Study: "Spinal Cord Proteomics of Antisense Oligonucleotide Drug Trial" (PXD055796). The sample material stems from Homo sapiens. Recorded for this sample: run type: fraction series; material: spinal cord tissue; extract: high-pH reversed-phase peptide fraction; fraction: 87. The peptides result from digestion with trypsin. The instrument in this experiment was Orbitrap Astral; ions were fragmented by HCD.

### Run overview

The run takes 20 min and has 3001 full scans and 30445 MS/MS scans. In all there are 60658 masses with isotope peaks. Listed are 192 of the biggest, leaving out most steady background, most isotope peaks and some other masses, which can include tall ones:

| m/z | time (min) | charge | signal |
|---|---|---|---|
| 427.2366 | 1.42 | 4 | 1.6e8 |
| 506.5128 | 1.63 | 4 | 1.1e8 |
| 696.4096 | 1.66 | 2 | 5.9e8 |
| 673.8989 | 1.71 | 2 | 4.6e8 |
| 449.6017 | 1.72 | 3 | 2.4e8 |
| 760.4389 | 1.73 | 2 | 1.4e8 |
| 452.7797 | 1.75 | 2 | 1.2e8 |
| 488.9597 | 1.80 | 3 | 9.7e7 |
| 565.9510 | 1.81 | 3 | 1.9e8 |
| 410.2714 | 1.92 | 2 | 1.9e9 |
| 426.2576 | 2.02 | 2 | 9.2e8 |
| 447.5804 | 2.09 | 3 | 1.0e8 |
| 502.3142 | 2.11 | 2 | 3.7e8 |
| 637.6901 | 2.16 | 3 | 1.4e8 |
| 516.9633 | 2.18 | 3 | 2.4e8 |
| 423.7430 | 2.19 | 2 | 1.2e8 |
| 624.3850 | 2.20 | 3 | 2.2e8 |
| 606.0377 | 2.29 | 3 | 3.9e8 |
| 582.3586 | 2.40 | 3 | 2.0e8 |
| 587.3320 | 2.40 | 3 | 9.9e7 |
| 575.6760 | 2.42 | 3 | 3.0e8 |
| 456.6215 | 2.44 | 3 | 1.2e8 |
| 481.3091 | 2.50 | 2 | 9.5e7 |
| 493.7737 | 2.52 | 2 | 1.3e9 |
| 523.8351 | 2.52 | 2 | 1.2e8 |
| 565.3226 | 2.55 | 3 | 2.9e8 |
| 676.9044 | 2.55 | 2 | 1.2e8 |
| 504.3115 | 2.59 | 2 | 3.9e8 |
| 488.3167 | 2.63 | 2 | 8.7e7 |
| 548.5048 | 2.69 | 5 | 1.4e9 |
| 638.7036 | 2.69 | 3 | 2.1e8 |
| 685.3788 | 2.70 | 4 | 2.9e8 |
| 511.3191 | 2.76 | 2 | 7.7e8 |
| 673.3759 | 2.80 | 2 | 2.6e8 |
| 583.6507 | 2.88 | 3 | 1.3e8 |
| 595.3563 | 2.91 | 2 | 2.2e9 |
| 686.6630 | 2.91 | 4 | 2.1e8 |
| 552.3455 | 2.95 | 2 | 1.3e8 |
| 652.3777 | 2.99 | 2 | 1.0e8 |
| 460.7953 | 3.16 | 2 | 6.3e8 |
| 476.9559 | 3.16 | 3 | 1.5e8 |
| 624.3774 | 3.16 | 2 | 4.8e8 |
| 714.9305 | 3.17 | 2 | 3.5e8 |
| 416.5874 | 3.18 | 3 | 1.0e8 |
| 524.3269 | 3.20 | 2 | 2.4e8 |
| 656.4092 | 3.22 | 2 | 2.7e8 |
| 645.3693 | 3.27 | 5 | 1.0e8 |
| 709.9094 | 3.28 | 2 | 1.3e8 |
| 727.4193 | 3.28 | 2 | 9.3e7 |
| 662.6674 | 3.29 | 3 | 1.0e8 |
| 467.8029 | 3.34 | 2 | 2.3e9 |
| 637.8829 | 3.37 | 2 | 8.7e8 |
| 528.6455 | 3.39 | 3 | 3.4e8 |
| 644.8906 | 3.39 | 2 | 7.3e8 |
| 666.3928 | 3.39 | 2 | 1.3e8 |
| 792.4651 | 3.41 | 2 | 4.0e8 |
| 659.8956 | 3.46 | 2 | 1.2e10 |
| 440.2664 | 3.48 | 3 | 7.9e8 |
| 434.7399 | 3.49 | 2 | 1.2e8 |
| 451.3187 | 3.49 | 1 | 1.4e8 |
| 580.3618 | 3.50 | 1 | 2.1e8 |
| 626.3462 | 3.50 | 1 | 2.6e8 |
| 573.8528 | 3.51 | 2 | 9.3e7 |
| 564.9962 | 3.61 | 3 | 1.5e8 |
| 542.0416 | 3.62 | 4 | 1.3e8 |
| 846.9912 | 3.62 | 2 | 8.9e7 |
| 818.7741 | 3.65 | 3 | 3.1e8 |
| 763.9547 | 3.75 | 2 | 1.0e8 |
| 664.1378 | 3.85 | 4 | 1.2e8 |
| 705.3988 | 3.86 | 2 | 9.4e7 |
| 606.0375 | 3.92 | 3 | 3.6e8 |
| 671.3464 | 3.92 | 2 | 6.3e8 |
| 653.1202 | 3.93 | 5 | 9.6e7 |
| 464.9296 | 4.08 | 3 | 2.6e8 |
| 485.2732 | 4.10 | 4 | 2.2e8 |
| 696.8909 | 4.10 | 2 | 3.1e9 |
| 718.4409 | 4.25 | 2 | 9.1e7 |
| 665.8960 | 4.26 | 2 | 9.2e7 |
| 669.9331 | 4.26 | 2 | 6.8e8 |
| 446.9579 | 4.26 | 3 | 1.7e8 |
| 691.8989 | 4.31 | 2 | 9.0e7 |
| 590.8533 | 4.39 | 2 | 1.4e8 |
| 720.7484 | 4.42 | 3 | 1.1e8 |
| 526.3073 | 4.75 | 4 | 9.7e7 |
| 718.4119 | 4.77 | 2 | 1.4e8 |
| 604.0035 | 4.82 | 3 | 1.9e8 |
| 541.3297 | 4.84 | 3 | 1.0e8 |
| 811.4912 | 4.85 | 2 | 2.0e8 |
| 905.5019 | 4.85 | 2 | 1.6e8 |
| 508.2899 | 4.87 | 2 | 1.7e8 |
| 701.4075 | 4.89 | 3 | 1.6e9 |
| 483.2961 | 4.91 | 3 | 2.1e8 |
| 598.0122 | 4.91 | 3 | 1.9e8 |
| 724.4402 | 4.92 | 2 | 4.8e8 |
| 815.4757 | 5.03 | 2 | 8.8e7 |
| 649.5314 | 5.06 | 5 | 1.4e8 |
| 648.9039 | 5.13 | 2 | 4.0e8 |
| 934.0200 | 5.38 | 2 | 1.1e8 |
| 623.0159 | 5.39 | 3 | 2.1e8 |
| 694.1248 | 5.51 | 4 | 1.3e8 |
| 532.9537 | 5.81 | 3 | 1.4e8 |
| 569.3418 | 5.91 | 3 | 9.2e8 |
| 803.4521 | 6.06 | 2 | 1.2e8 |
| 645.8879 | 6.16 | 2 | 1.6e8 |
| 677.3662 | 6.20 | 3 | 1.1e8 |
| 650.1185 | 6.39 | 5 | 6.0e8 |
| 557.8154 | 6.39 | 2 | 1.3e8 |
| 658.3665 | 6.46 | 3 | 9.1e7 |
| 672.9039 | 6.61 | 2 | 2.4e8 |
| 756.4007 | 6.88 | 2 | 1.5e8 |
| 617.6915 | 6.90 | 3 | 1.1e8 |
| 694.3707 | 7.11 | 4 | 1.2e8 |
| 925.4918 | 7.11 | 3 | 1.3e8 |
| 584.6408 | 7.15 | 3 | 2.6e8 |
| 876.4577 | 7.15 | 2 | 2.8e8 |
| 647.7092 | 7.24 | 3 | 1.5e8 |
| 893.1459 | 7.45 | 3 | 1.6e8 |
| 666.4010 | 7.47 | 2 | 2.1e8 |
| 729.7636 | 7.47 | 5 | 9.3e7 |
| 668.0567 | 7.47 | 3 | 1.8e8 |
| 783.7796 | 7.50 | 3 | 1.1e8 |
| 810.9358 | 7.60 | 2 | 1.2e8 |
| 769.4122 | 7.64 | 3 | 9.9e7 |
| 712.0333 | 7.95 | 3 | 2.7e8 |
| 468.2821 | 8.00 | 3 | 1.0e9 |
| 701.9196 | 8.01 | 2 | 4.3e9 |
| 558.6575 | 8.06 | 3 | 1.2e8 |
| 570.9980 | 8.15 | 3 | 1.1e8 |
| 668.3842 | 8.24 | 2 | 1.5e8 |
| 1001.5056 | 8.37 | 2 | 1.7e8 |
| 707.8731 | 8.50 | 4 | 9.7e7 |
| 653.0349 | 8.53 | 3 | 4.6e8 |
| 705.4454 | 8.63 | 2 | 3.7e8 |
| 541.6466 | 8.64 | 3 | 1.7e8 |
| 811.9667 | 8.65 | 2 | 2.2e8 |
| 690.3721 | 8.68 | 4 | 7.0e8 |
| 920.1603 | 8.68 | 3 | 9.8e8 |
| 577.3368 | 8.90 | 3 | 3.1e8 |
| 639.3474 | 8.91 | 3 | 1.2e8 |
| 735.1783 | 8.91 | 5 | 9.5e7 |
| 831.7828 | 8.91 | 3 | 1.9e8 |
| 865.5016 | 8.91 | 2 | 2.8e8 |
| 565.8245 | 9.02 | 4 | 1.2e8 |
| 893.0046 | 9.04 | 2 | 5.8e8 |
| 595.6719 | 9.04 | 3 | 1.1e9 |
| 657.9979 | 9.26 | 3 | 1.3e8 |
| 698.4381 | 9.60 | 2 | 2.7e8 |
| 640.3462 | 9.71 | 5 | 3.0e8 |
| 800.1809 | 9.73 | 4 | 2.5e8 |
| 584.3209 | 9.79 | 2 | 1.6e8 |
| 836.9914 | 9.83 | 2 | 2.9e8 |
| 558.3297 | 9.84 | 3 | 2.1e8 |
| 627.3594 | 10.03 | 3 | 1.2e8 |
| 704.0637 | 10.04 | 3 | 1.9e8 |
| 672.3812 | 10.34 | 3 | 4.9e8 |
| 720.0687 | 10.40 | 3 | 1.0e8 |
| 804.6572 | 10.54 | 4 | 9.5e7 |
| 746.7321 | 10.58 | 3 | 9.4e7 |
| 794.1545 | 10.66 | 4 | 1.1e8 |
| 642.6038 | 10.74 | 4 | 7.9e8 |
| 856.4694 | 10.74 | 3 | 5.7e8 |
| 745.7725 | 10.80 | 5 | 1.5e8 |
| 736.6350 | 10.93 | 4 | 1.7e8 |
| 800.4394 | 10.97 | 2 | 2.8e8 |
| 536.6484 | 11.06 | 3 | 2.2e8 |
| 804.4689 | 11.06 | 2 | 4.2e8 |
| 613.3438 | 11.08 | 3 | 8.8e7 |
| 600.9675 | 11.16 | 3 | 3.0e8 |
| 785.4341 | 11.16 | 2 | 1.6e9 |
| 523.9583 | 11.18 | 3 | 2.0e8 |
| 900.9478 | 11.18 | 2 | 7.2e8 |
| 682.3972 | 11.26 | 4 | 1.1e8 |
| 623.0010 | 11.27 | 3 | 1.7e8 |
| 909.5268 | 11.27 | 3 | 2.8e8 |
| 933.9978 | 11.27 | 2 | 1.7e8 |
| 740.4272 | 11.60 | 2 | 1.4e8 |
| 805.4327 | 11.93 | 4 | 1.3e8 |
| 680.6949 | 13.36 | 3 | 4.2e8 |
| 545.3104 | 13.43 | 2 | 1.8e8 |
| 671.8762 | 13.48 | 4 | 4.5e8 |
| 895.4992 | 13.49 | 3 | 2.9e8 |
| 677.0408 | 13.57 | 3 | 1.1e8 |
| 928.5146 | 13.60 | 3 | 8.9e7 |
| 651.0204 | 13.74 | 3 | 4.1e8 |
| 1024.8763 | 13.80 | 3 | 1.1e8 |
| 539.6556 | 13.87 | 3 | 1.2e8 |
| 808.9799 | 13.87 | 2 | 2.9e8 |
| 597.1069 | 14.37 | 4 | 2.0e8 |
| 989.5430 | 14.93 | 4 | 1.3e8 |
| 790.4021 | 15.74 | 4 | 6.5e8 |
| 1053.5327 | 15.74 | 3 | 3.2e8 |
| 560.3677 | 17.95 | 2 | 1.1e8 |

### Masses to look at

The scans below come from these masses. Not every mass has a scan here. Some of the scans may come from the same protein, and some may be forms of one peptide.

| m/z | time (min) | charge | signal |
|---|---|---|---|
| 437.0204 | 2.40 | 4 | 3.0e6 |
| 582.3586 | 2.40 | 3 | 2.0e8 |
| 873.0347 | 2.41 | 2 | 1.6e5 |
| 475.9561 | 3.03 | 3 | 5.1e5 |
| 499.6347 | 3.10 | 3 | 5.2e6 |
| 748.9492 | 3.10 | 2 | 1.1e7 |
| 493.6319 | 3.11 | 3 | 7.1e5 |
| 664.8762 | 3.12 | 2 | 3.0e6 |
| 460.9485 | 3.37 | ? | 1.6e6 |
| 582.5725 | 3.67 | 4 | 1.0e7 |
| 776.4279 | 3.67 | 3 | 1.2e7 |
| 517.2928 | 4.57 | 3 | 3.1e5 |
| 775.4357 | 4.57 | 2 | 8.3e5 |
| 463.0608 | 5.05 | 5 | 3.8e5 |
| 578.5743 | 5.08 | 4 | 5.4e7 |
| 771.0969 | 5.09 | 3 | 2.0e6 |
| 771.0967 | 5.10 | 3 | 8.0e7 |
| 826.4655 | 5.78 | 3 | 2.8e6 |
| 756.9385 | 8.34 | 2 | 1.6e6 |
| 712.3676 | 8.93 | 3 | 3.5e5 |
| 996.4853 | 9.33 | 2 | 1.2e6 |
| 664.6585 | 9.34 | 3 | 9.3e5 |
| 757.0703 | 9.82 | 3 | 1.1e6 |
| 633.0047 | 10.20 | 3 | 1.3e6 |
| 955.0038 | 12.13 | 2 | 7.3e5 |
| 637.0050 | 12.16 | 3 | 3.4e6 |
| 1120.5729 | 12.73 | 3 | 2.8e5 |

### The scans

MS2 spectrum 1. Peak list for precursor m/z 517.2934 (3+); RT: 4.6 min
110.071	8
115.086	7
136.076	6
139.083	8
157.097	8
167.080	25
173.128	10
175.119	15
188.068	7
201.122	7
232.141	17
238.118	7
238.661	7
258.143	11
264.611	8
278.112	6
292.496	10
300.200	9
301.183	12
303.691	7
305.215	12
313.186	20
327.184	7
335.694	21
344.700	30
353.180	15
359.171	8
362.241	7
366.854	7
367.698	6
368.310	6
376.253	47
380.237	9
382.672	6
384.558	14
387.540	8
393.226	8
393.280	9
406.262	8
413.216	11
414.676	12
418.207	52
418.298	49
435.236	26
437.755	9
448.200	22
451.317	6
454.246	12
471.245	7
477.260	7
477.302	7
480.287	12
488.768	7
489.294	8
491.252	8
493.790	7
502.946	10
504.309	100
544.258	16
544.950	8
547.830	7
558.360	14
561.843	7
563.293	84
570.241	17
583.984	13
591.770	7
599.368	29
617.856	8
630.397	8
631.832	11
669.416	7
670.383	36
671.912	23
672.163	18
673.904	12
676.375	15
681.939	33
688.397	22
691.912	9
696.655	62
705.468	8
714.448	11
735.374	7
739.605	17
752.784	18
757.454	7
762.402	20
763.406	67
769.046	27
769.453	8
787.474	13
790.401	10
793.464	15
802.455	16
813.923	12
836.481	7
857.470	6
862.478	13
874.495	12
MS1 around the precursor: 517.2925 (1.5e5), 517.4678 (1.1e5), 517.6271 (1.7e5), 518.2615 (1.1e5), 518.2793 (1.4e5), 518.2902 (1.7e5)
Assignments: y1 +R (175.12) | y3 +PY (435.24) | y5 +GA (563.29) | y6 +L (676.38) | y7 +S (763.41) | y8 +V (862.48) | b1 +(tmtpro)-A (376.25) | b2 +Q (504.31) | b4 +PS (688.40) | b5 +V (787.47) | b6 +S (874.50) | y3-NH3 (418.21) | b4-H2O (670.38) | b5-H2O (769.45) | b6-NH3 (857.47) | internal SLG (258.14) | imm(Y) (136.08) | tag ion (305.22)
Match: (tmtpro)-AQPSVSLGAPYR 99%

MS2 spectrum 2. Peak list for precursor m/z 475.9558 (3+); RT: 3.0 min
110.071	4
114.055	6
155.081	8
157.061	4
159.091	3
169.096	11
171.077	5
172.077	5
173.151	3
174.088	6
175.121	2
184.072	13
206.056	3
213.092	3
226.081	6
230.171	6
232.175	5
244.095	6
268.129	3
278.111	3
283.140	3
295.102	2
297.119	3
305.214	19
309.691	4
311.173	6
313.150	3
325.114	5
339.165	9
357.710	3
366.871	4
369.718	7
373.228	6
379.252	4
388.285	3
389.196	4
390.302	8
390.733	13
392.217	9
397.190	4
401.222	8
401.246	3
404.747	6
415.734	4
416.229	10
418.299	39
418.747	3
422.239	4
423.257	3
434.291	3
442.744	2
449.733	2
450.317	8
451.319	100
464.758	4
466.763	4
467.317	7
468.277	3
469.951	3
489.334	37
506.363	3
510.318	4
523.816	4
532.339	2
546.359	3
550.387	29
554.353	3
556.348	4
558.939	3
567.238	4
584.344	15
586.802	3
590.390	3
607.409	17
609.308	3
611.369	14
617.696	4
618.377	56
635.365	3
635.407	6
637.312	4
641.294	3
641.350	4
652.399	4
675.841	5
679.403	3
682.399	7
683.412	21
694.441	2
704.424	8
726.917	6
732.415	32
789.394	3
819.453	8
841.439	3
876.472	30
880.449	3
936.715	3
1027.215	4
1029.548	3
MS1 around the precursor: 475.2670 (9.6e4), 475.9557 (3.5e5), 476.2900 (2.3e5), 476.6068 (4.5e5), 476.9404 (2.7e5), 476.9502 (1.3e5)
Assignments: y1 +K(tmtpro) (451.32) | y2 +V (550.39) | y3 +G (607.41) | y4 +S (694.44) | y5 2+ +N (404.75) | b1 +(tmtpro)-L (418.30) | b2 +A (489.33) | b3 +E (618.38) | b4 +N (732.42) | b5 +S (819.45) | b6 +G (876.47) | y1-NH3 (434.29) | a1 (390.30) | a4 (704.42) | precursor-H2O 3+ (469.95) | internal EN-H2O (226.08) | internal EN (244.10) | tag ion (305.21)
Match: (tmtpro)-LAENSGVK(tmtpro) 99%

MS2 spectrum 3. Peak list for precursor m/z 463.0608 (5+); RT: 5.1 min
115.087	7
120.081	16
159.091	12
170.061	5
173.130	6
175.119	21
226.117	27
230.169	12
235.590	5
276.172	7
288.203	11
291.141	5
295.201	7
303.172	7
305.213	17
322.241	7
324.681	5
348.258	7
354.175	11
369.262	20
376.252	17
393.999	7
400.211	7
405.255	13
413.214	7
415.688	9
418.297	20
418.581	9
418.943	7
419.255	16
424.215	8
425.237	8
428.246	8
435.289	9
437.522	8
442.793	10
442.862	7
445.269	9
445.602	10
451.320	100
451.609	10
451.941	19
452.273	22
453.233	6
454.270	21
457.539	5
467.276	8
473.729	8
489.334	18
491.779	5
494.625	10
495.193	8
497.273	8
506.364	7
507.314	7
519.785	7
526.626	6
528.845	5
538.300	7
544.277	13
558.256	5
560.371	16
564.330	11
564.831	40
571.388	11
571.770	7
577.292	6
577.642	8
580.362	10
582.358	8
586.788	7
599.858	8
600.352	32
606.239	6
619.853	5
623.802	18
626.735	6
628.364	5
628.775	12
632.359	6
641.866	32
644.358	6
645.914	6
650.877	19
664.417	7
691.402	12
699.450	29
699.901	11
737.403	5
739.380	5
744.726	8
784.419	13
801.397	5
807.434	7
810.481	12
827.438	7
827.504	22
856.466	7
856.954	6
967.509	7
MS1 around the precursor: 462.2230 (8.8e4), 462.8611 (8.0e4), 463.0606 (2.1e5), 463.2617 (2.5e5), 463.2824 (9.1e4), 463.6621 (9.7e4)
Assignments: y1 +K(tmtpro) (451.32) | y2 +M (582.36) | y4 +SD (784.42) | b1 2+ +(tmtpro)-K(tmtpro) (369.26) | b2 2+ +F (442.79) | b3 2+ +E (507.31) | b4 2+ +D (564.83) | b5 2+ +A (600.35) | b6 2+ +T (650.88) | y6-H2O 2+ (497.27) | b6-H2O 2+ (641.87) | b7-H2O 2+ (691.40) | b10-H2O 2+ (856.47) | b10-NH3 2+ (856.95) | imm(F) (120.08) | tag ion (305.21)
Match: (tmtpro)-K(tmtpro)FEDATVQSDMK(tmtpro) 99%

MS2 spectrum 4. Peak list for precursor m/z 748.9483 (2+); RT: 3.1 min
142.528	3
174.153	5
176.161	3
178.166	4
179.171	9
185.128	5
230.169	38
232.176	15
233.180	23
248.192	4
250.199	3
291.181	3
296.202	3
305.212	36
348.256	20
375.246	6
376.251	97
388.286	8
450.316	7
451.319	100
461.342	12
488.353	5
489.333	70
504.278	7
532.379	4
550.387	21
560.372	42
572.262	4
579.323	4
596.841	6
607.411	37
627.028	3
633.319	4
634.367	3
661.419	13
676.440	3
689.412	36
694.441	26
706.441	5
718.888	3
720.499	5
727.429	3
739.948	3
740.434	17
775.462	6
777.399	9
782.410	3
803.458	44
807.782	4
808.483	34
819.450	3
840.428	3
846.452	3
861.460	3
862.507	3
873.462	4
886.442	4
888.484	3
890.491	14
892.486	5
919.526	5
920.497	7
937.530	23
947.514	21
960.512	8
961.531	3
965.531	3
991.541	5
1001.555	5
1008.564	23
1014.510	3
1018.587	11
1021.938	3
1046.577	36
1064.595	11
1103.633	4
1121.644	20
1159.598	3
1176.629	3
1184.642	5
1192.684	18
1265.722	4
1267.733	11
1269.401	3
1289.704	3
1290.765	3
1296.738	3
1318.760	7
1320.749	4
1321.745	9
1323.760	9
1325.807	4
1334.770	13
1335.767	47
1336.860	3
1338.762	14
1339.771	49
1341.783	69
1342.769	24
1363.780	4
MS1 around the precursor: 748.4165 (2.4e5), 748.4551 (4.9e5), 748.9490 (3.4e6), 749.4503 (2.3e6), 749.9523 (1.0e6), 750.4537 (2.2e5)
Relative to scan 2, this peptide measures about 71.04 Da heavier. Recurring here: scan 2's y1, y2, y3 and y4. Shifted by that mass: that scan's b1 to 489.33 (b2 here), b2 to 560.37 (b3 here), b3 to 689.41 (b4 here), b4 to 803.46 (b5 here), b5 to 890.49 (b6 here).
Assignments: y1 +K(tmtpro) (451.32) | y2 +V (550.39) | y3 +G (607.41) | y4 +S (694.44) | y5 +N (808.48) | y6 +E (937.53) | y7 +A (1008.56) | y8 +L (1121.64) | b1 +(tmtpro)-A (376.25) | b2 +L (489.33) | b3 +A (560.37) | b4 +E (689.41) | b5 +N (803.46) | b6 +S (890.49) | b7 +G (947.51) | b8 +V (1046.58) | y6-NH3 (920.50) | y7-NH3 (991.54) | y8-H2O (1103.63) | b6-NH3 (873.46) | a1 (348.26) | a2 (461.34) | a3 (532.38) | a4 (661.42) | a5 (775.46) | a8 (1018.59) | precursor-H2O 2+ (739.95) | precursor-NH3 2+ (740.43) | internal LA (185.13) | tag ion (305.21)
Match: (tmtpro)-ALAENSGVK(tmtpro) 99%

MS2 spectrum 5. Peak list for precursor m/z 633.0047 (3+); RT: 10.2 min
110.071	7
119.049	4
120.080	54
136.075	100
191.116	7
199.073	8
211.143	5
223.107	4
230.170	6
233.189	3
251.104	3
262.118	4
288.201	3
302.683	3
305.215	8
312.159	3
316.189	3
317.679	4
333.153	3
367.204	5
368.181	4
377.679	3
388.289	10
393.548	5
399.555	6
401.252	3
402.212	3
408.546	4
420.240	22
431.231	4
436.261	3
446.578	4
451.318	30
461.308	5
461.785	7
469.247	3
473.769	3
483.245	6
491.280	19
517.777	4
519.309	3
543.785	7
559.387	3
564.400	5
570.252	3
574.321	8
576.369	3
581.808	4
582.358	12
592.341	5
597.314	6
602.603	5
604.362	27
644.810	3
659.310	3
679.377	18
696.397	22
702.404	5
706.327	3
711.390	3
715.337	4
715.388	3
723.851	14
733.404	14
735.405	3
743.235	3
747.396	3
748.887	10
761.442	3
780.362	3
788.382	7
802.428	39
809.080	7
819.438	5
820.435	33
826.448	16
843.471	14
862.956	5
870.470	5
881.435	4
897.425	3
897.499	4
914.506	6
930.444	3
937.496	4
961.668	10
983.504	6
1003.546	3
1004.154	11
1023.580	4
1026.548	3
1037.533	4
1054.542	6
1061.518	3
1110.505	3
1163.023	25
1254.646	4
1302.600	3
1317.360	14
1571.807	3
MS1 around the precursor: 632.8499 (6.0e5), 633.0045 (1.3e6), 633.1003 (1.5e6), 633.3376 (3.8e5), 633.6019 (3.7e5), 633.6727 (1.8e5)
Assignments: y1 +K(tmtpro) (451.32) | y2 +M (582.36) | y3 +N (696.40) | y4 +F (843.47) | y5 +A (914.51) | b1 +(tmtpro)-N(deam) (420.24) | b2 +A (491.28) | b3 +L (604.36) | b4 +E (733.40) | b5 +S (820.44) | b6 +Y (983.50) | b7 +A (1054.54) | y3-NH3 (679.38) | y4-NH3 (826.45) | b4-H2O (715.39) | b5-H2O (802.43) | a3 (576.37) | internal SY-CO (223.11) | internal SY (251.10) | internal FN (262.12) | internal AFN (333.15) | imm(F) (120.08) | imm(Y) (136.08) | tag ion (305.22)
Match: (tmtpro)-N(deam)ALESYAFNMK(tmtpro) 99%

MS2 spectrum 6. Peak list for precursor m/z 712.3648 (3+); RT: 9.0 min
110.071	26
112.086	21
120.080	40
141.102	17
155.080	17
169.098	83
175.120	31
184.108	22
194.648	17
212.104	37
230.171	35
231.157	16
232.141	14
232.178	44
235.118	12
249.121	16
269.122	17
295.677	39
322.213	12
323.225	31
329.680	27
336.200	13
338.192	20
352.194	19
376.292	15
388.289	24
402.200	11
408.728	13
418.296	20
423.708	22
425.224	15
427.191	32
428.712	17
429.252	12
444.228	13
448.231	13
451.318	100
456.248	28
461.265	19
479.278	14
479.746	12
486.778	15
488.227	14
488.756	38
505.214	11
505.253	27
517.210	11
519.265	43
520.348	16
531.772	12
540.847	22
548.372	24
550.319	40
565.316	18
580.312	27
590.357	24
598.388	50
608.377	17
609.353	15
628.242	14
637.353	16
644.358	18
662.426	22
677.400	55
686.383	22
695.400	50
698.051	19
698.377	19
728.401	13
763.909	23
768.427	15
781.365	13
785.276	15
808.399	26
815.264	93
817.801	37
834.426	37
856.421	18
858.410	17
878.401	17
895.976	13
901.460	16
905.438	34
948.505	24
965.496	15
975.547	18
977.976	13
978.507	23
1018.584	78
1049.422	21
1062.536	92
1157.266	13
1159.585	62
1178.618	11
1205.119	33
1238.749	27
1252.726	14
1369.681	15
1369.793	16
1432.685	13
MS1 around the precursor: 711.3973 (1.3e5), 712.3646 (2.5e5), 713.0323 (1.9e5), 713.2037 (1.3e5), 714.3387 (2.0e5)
Assignments: y1 +R (175.12) | y2 +G (232.14) | y4 +LC(cam) (505.25) | y6 +FE (781.37) | y8 +AL (965.50) | y9 +P (1062.54) | y9 2+ (531.77) | y10 +P (1159.59) | y10 2+ (580.31) | b2 +(tmtpro)-SS (479.28) | b3 +A (550.32) | b4 +S (637.35) | y4-NH3 (488.23) | b2-H2O (461.27) | a4 (609.35) | imm(R-NH3) (112.09) | imm(F) (120.08)
Match: (tmtpro)-SSASGPNAPPALFELC(cam)GR 99%

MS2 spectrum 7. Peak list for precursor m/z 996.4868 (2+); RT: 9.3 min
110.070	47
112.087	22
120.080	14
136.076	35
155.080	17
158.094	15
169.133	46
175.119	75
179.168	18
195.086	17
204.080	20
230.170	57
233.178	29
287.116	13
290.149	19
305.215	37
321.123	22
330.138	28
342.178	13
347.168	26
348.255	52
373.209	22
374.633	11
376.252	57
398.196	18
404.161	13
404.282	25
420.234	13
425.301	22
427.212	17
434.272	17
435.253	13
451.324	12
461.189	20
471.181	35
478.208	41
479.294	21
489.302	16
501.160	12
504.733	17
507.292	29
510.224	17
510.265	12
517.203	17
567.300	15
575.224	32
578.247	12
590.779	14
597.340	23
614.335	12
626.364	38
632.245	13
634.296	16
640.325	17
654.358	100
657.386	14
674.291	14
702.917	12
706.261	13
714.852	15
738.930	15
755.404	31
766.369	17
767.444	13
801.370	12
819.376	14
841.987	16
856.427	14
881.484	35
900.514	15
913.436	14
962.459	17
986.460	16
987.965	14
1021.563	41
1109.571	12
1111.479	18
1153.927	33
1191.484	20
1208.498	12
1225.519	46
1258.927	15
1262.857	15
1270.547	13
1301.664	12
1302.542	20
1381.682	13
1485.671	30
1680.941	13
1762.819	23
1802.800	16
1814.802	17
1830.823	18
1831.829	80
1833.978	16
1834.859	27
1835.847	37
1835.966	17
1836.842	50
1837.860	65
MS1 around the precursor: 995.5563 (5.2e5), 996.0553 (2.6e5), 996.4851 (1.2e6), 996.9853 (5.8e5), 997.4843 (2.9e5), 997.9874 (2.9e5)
Assignments: y1 +R (175.12) | y2 +D (290.15) | y3 +G (347.17) | y4 +M (478.21) | y7 +QVN (819.38) | y9 +YE (1111.48) | y10 +N (1225.52) | y12 +FI (1485.67) | b1 +(tmtpro)-A (376.25) | b2 +M (507.29) | b3 +F (654.36) | b4 +I (767.44) | b5 +N (881.48) | b8 +YEQ (1301.66) | y1-NH3 (158.09) | y3-NH3 (330.14) | y5-NH3 (575.22) | y6-NH3 (674.29) | y7-H2O (801.37) | y10-NH3 (1208.50) | a1 (348.26) | a2 (479.29) | a3 (626.36) | precursor-NH3 2+ (987.97) | internal QVN (342.18) | imm(R-NH3) (112.09) | imm(F) (120.08) | imm(Y) (136.08) | tag ion (305.22)
Match: (tmtpro)-AMFINYEQVNMGDR 99%

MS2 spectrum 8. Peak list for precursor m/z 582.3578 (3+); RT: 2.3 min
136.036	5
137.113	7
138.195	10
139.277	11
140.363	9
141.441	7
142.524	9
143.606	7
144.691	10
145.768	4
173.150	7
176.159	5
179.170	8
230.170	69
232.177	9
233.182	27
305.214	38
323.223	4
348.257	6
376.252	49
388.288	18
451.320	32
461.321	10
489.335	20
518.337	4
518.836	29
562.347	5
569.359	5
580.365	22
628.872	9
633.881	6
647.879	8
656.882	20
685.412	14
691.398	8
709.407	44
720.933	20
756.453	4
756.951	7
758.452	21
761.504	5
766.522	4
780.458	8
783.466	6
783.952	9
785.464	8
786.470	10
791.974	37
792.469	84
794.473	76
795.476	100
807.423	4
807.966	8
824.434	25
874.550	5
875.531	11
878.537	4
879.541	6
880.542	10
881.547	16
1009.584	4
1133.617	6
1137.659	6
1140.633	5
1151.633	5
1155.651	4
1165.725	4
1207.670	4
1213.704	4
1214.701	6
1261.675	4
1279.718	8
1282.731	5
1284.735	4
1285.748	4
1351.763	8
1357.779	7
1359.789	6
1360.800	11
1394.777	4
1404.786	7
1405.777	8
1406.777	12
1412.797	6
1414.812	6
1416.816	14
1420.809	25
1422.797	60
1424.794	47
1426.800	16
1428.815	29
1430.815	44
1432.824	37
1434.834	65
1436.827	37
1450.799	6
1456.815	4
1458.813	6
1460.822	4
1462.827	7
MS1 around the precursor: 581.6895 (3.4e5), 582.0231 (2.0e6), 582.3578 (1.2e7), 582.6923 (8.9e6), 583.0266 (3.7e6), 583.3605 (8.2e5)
Assignments: y1 +K(tmtpro) (451.32) | y2 +E (580.37) | y3 +E (709.41) | y4 +D (824.43) | y5 2+ +K(tmtpro) (628.87) | y6 2+ +L (685.41) | b1 +(tmtpro)-A (376.25) | b2 +L (489.34) | b3 2+ +K(tmtpro) (461.32) | b4 2+ +D (518.84) | b6 2+ +EE (647.88) | y2-H2O (562.35) | y3-H2O (691.40) | a1 (348.26) | tag ion (305.21)
Match: (tmtpro)-ALK(tmtpro)DEEK(tmtpro) 99%

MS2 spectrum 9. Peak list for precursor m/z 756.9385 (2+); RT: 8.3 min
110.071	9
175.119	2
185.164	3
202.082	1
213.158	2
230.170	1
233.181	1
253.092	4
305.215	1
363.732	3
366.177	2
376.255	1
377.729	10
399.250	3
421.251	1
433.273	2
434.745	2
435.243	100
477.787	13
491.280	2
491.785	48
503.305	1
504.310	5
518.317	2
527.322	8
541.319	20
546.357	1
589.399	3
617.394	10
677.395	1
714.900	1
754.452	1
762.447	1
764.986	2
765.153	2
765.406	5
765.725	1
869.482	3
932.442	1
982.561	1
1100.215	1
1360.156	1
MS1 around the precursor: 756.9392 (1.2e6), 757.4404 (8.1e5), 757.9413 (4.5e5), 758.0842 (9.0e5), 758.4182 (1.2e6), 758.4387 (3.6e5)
Assignments: b1 +(tmtpro)-A (376.26) | b2 +Q (504.31) | b3 +I (617.39) | b4 +H (754.45) | b5 +D (869.48) | b6 +L (982.56) | b6 2+ (491.79) | b7 2+ +V (541.32) | y3-H2O (202.08) | a3 (589.40) | internal IHD (366.18) | imm(H) (110.07) | tag ion (305.22)
Match: (tmtpro)-AQIHDLVLVGGS 99%

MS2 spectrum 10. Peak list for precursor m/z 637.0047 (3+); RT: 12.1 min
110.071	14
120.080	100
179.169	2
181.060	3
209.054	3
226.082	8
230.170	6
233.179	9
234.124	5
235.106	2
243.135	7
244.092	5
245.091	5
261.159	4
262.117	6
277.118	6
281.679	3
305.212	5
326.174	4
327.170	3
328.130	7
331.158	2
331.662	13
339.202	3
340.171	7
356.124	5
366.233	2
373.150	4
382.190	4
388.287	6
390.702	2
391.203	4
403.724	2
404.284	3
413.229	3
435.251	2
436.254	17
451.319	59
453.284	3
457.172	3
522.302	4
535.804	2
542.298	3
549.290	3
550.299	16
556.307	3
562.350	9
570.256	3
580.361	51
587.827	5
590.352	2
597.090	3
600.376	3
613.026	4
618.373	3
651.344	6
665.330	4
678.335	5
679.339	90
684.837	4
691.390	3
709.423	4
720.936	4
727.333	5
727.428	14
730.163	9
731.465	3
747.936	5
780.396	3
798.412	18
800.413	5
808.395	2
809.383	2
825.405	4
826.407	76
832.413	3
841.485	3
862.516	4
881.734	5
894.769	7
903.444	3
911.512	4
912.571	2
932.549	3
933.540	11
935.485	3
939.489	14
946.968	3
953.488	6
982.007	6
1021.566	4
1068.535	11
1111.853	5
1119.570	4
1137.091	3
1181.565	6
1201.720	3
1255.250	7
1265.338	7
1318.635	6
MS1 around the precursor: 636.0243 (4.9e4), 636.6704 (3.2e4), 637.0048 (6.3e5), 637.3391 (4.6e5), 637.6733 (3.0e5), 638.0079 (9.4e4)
Assignments: y1 +K(tmtpro) (451.32) | y2 +E (580.36) | y3 +F (727.43) | y6 2+ +LEN (542.30) | b1 +(tmtpro)-M (436.25) | b2 +N (550.30) | b3 +E (679.34) | b4 +F (826.41) | b5 +L (939.49) | b6 +E (1068.54) | y2-H2O (562.35) | y2-H2O 2+ (281.68) | y3-H2O (709.42) | y5-NH3 (953.49) | b4-H2O (808.40) | b4-NH3 (809.38) | a2 (522.30) | a3 (651.34) | a4 (798.41) | internal NE-H2O (226.08) | internal NF-CO (234.12) | internal LE (243.14) | internal NE (244.09) | internal FL (261.16) | internal NF (262.12) | internal EF (277.12) | imm(F) (120.08) | tag ion (305.21)
Match: (tmtpro)-MNEFLENFEK(tmtpro) 99%

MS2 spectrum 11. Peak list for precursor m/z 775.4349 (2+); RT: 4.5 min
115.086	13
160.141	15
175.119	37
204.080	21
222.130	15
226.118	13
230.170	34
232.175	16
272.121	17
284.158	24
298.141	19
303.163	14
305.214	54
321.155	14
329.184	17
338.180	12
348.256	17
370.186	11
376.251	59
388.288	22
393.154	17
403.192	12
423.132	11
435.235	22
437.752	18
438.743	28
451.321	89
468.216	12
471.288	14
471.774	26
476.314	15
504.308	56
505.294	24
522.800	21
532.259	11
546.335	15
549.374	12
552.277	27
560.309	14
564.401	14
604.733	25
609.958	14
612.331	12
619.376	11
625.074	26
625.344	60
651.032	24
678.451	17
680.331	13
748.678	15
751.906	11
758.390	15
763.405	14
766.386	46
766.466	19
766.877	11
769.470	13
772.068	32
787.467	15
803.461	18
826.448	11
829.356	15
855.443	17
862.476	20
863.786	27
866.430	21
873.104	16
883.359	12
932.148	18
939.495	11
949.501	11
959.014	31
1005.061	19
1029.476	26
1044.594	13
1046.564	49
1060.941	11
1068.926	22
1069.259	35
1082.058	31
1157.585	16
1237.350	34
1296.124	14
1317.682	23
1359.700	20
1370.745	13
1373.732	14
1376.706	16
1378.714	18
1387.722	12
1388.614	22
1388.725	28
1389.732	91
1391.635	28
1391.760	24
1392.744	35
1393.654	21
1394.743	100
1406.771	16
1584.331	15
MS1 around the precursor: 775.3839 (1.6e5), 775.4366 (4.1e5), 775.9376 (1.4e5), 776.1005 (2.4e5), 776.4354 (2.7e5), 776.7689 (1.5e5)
The same neutral mass as scan 1, in a different charge state and at about the same time. Recurring here: that scan's b1, b2, b5, y1, y3, y7 and y8.
Assignments: y1 +R (175.12) | y2 +Y (338.18) | y3 +P (435.24) | y7 (763.41) | y8 +V (862.48) | y9 +S (949.50) | y10 +P (1046.56) | b1 +(tmtpro)-A (376.25) | b2 +Q (504.31) | b5 +PSV (787.47) | b8 +SLG (1044.59) | y2-NH3 (321.16) | y11-NH3 (1157.59) | a1 (348.26) | a2 (476.31) | tag ion (305.21)
Match: (tmtpro)-AQPSVSLGAPYR 99%

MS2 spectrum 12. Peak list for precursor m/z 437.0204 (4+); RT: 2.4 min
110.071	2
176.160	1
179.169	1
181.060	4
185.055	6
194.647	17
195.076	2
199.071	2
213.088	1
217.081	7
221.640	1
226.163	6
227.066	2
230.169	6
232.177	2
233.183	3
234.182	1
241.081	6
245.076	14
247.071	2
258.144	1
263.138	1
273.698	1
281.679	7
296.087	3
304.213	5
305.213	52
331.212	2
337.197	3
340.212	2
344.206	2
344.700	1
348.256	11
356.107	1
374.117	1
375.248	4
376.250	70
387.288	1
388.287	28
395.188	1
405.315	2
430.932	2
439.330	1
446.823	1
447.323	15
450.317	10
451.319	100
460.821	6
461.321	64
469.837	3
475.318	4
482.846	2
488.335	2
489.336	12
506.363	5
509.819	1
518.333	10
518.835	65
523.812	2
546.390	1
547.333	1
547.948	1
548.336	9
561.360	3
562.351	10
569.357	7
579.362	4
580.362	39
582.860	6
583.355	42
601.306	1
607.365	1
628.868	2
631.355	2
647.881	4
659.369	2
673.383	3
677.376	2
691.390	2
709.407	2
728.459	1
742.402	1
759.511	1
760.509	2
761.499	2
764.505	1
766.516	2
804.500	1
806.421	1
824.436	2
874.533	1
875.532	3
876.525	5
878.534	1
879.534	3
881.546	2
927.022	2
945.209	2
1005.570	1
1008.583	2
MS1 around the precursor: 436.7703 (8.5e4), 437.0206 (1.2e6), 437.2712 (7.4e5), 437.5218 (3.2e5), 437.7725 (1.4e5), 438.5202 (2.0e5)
Same neutral mass as scan 8, at another charge and at about the same time. The peaks in common include scan 8's b3 2+, b4 2+, b6 2+, y1, y2, y3, y4 and y5 2+.
Assignments: y1 +K(tmtpro) (451.32) | y1 2+ (226.16) | y2 +E (580.36) | y3 +E (709.41) | y4 +D (824.44) | y5 2+ +K(tmtpro) (628.87) | b1 +(tmtpro)-A (376.25) | b2 +L (489.34) | b3 2+ +K(tmtpro) (461.32) | b4 2+ +D (518.84) | b5 2+ +E (583.36) | b6 2+ +E (647.88) | y2-H2O (562.35) | y2-H2O 2+ (281.68) | y3-H2O (691.39) | y4-H2O (806.42) | a1 (348.26) | internal DE-CO (217.08) | internal DE-H2O (227.07) | internal DE (245.08) | internal DEE-H2O (356.11) | internal DEE (374.12) | internal LK(tmtpro) (546.39) | internal K(tmtpro)D (548.34) | internal K(tmtpro)DE-H2O (659.37) | internal K(tmtpro)DE (677.38) | tag ion (305.21)
Match: (tmtpro)-ALK(tmtpro)DEEK(tmtpro) 99%

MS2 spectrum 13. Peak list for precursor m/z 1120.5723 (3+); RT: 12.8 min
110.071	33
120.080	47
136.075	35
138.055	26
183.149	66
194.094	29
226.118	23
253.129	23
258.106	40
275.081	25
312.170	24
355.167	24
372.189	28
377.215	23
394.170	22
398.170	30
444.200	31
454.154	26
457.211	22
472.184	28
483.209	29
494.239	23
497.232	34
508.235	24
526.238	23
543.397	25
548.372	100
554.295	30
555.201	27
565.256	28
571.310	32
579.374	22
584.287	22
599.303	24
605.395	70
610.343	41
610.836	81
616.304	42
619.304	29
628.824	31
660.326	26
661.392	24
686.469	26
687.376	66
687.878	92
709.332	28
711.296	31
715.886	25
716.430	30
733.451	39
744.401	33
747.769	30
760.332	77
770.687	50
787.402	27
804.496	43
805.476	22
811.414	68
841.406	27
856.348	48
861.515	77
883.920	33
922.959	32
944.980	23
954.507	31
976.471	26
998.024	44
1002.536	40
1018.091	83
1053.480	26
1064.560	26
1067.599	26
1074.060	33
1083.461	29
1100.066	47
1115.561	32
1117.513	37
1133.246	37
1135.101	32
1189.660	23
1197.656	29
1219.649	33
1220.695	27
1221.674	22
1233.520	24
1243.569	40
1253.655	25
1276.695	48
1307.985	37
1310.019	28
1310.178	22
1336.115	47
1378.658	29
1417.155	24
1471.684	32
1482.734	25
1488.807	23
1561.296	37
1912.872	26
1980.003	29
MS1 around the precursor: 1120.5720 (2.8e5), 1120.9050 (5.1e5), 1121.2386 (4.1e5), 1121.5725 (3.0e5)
Assignments: y2 +PK(tmtpro) (548.37) | y3 +G (605.40) | y4 +Q (733.45) | y5 +A (804.50) | y6 +G (861.52) | y10 2+ (610.34) | y11 +G (1276.70) | y12 2+ +P (687.38) | y13 2+ +G (715.89) | y14 2+ +G (744.40) | b5 (599.30) | y4-NH3 (716.43) | y21-NH3 2+ (1074.06) | b4-NH3 (483.21) | b7-NH3 (856.35) | a5 (571.31) | imm(F) (120.08) | imm(Y) (136.08) | y12 2+ 13C (687.88)
Match: ELEQVC(cam)NPIISGLYQGAGGPGPGGFGAQGPK(tmtpro) 90%

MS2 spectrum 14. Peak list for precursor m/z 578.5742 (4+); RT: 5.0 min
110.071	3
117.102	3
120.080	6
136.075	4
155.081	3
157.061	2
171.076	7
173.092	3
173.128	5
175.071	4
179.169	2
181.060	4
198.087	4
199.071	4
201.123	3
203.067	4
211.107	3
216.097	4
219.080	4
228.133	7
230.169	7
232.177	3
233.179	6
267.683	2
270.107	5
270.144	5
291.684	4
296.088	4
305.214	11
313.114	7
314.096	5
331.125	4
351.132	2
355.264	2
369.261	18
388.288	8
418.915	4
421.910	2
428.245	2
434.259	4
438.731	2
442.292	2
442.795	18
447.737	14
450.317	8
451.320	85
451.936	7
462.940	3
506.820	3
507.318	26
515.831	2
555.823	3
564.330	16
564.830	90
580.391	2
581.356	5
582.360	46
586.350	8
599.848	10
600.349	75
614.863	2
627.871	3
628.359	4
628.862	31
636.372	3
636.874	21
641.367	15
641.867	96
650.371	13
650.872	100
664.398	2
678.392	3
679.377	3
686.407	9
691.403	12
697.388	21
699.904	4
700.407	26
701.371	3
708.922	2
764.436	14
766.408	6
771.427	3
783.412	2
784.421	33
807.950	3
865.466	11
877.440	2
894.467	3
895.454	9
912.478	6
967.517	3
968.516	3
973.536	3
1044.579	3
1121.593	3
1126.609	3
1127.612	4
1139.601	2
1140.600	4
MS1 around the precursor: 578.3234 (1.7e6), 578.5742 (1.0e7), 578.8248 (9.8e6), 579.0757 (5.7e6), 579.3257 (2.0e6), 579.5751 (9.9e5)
Same neutral mass as scan 3, in a different charge state and at about the same time. Recurring here: scan 3's b2 2+, b3 2+, b4 2+, b5 2+, b6 2+, y1, y2 and y4.
Assignments: y1 +K(tmtpro) (451.32) | y2 +M (582.36) | y2 2+ (291.68) | y3 +D (697.39) | y4 +S (784.42) | y5 +Q (912.48) | b1 2+ +(tmtpro)-K(tmtpro) (369.26) | b2 2+ +F (442.80) | b3 2+ +E (507.32) | b4 2+ +D (564.83) | b5 2+ +A (600.35) | b6 2+ +T (650.87) | b7 2+ +V (700.41) | b8 2+ +Q (764.44) | b9 2+ +S (807.95) | b10 2+ +D (865.47) | y3-H2O (679.38) | y4-H2O (766.41) | y5-H2O (894.47) | y5-NH3 (895.45) | y5-H2O 2+ (447.74) | b4-H2O 2+ (555.82) | b6-H2O 2+ (641.87) | b7-H2O 2+ (691.40) | internal AT-H2O (155.08) | internal AT (173.09) | internal TV-CO (173.13) | internal SD-CO (175.07) | internal QS-H2O (198.09) | internal TV (201.12) | internal SD (203.07) | internal QS (216.10) | internal VQ (228.13) | internal QSD-H2O (313.11) | internal QSD (331.13) | imm(F) (120.08) | tag ion (305.21)
Match: (tmtpro)-K(tmtpro)FEDATVQSDMK(tmtpro) 99%

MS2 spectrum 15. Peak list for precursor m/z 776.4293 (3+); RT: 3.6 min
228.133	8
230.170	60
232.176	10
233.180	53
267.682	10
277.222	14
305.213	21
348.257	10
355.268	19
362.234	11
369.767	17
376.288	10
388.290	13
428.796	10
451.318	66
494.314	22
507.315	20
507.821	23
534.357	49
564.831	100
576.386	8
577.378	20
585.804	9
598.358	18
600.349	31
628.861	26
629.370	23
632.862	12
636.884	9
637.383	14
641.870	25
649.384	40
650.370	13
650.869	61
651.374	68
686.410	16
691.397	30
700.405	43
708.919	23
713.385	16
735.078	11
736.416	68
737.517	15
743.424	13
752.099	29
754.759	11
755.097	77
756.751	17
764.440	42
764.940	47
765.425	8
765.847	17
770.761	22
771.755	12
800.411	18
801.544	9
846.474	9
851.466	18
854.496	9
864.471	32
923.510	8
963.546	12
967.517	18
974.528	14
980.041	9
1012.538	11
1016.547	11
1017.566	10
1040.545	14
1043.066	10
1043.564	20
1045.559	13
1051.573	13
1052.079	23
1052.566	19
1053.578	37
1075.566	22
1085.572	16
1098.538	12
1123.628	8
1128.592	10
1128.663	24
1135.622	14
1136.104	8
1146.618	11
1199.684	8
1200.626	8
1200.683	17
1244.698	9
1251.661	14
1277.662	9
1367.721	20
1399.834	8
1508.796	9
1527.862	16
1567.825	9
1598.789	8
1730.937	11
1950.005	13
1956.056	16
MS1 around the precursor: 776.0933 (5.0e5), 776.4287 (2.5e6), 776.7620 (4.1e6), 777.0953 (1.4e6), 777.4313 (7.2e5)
Compared with scan 14, this peptide measures about 16.00 Da heavier. The peaks in common include scan 14's b3 2+, b4 2+, b5 2+, b6 2+, b7 2+, b8 2+ and y1. Moved by the same mass: that scan's y2 to 598.36, y3 to 713.39, y4 to 800.41.
Assignments: y1 +K(tmtpro) (451.32) | y2 +M(ox) (598.36) | y3 +D (713.39) | y4 +S (800.41) | y7 +TVQ (1128.59) | b1 +(tmtpro)-K(tmtpro) (737.52) | b3 2+ +FE (507.32) | b4 +D (1128.66) | b4 2+ (564.83) | b5 +A (1199.68) | b5 2+ (600.35) | b6 2+ +T (650.87) | b7 +V (1399.83) | b7 2+ (700.41) | b8 +Q (1527.86) | b8 2+ (764.44) | y2-CH4SO (534.36) | y3-CH4SO (649.38) | y4-CH4SO (736.42) | y5-CH4SO (864.47) | y6-CH4SO (963.55) | y8-CH4SO (1135.62) | b6-H2O 2+ (641.87) | b7-H2O 2+ (691.40) | precursor-CH4SO 3+ (755.10) | precursor-NH3 3+ (770.76) | tag ion (305.21) | b3 2+ 13C (507.82) | b6 2+ 13C (651.37) | b8 2+ 13C (764.94)
Match: (tmtpro)-K(tmtpro)FEDATVQSDM(ox)K(tmtpro) 99%

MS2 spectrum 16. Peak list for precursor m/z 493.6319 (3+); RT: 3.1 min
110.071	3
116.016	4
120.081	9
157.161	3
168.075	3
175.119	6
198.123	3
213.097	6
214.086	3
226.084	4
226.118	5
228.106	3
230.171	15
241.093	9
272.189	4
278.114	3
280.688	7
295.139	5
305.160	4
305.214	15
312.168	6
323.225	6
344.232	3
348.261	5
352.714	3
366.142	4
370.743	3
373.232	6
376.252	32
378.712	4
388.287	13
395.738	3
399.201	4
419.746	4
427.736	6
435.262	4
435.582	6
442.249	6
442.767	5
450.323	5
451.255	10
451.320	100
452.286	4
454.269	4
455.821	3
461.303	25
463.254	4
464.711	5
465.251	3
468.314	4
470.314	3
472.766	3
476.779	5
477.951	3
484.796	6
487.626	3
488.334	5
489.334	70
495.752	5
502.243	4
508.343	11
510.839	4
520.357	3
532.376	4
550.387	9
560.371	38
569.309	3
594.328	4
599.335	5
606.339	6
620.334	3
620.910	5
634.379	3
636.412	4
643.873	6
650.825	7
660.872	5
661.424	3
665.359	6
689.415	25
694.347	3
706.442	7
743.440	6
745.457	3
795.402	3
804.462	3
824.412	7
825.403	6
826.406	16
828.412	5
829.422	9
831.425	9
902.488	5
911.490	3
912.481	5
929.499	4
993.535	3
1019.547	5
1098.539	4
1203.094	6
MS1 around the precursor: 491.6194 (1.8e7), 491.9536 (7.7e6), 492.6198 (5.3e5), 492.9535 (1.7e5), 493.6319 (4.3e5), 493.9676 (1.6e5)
Compared with scan 4, the neutral mass is about 18.01 Da lighter. The peaks in common include that scan's b1, b2, b3, b4, y1 and y2. Moved by the same mass: scan 4's b7 to 929.50.
Assignments: y1 +K(tmtpro) (451.32) | y2 +V (550.39) | y5 2+ +NS(-h2o)G (395.74) | b1 +(tmtpro)-A (376.25) | b2 +L (489.33) | b3 +A (560.37) | b4 +E (689.42) | b7 +NS(-h2o)G (929.50) | y6-NH3 (902.49) | y6-H2O 2+ (451.26) | b7-H2O (911.49) | b7-NH3 (912.48) | a3 (532.38) | a4 (661.42) | precursor-H2O 3+ (487.63) | internal S(-h2o)GV (226.12) | internal NS(-h2o)G (241.09) | tag ion (305.21)
Match: (tmtpro)-ALAENS(-h2o)GVK(tmtpro) 85%; none of these 15%

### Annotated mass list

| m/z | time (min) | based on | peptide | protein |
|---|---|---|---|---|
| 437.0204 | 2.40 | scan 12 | (tmtpro)-ALK(tmtpro)DEEK(tmtpro) | TPM3 (or a close relative) |
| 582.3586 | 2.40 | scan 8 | (tmtpro)-ALK(tmtpro)DEEK(tmtpro) | TPM3 (or a close relative) |
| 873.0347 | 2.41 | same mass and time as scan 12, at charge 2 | (tmtpro)-ALK(tmtpro)DEEK(tmtpro) | TPM3 (or a close relative) |
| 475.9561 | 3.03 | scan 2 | (tmtpro)-LAENSGVK(tmtpro) | CCT8 |
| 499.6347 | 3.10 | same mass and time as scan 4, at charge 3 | (tmtpro)-ALAENSGVK(tmtpro) | CCT8 |
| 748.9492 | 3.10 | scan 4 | (tmtpro)-ALAENSGVK(tmtpro) | CCT8 |
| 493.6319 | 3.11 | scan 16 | (tmtpro)-ALAENS(-h2o)GVK(tmtpro) | CCT8 |
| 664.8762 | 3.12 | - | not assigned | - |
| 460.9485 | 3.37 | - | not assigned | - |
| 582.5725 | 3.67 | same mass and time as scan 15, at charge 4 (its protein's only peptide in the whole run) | (tmtpro)-K(tmtpro)FEDATVQSDM(ox)K(tmtpro) | HSPA2 (rests on one peptide) |
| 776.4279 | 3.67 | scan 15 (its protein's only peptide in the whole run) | (tmtpro)-K(tmtpro)FEDATVQSDM(ox)K(tmtpro) | HSPA2 (rests on one peptide) |
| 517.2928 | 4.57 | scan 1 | (tmtpro)-AQPSVSLGAPYR | RBM14 |
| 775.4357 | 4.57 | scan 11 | (tmtpro)-AQPSVSLGAPYR | RBM14 |
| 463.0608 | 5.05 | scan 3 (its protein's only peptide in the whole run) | (tmtpro)-K(tmtpro)FEDATVQSDMK(tmtpro) | HSPA2 (rests on one peptide) |
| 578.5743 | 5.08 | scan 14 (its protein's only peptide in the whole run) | (tmtpro)-K(tmtpro)FEDATVQSDMK(tmtpro) | HSPA2 (rests on one peptide) |
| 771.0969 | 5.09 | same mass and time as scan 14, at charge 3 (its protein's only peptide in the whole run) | (tmtpro)-K(tmtpro)FEDATVQSDMK(tmtpro) | HSPA2 (rests on one peptide) |
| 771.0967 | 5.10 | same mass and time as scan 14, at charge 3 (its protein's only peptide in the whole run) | (tmtpro)-K(tmtpro)FEDATVQSDMK(tmtpro) | HSPA2 (rests on one peptide) |
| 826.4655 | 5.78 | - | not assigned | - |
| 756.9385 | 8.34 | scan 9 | (tmtpro)-AQIHDLVLVGGS | HSPA1A |
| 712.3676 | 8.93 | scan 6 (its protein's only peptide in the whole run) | (tmtpro)-SSASGPNAPPALFELC(cam)GR | LRRC41 (rests on one peptide) |
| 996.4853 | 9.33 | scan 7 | (tmtpro)-AMFINYEQVNMGDR | LCMT1 |
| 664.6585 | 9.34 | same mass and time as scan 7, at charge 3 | (tmtpro)-AMFINYEQVNMGDR | LCMT1 |
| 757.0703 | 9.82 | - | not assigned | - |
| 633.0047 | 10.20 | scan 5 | (tmtpro)-N(deam)ALESYAFNMK(tmtpro) | HSPA1A (or a close relative) |
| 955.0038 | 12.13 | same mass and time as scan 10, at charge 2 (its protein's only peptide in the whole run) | (tmtpro)-MNEFLENFEK(tmtpro) | NIPSNAP3A (rests on one peptide) |
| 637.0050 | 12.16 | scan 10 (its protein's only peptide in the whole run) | (tmtpro)-MNEFLENFEK(tmtpro) | NIPSNAP3A (rests on one peptide) |
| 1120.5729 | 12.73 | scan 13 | ELEQVC(cam)NPIISGLYQGAGGPGPGGFGAQGPK(tmtpro) | HSPA1A |

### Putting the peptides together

- Scans 2, 4 and 16: 2 peptides of T-complex protein 1 subunit theta (CCT8, P50990). These scans cover residues 451-459 of its 548 residues.
- Scans 5, 9 and 13: 3 peptides of Heat shock 70 kDa protein 1A (HSPA1A, P0DMV8). These scans cover residues 329-340, 540-550 and 598-628 of its 641 residues. 1 of the peptides could also come from a close relative.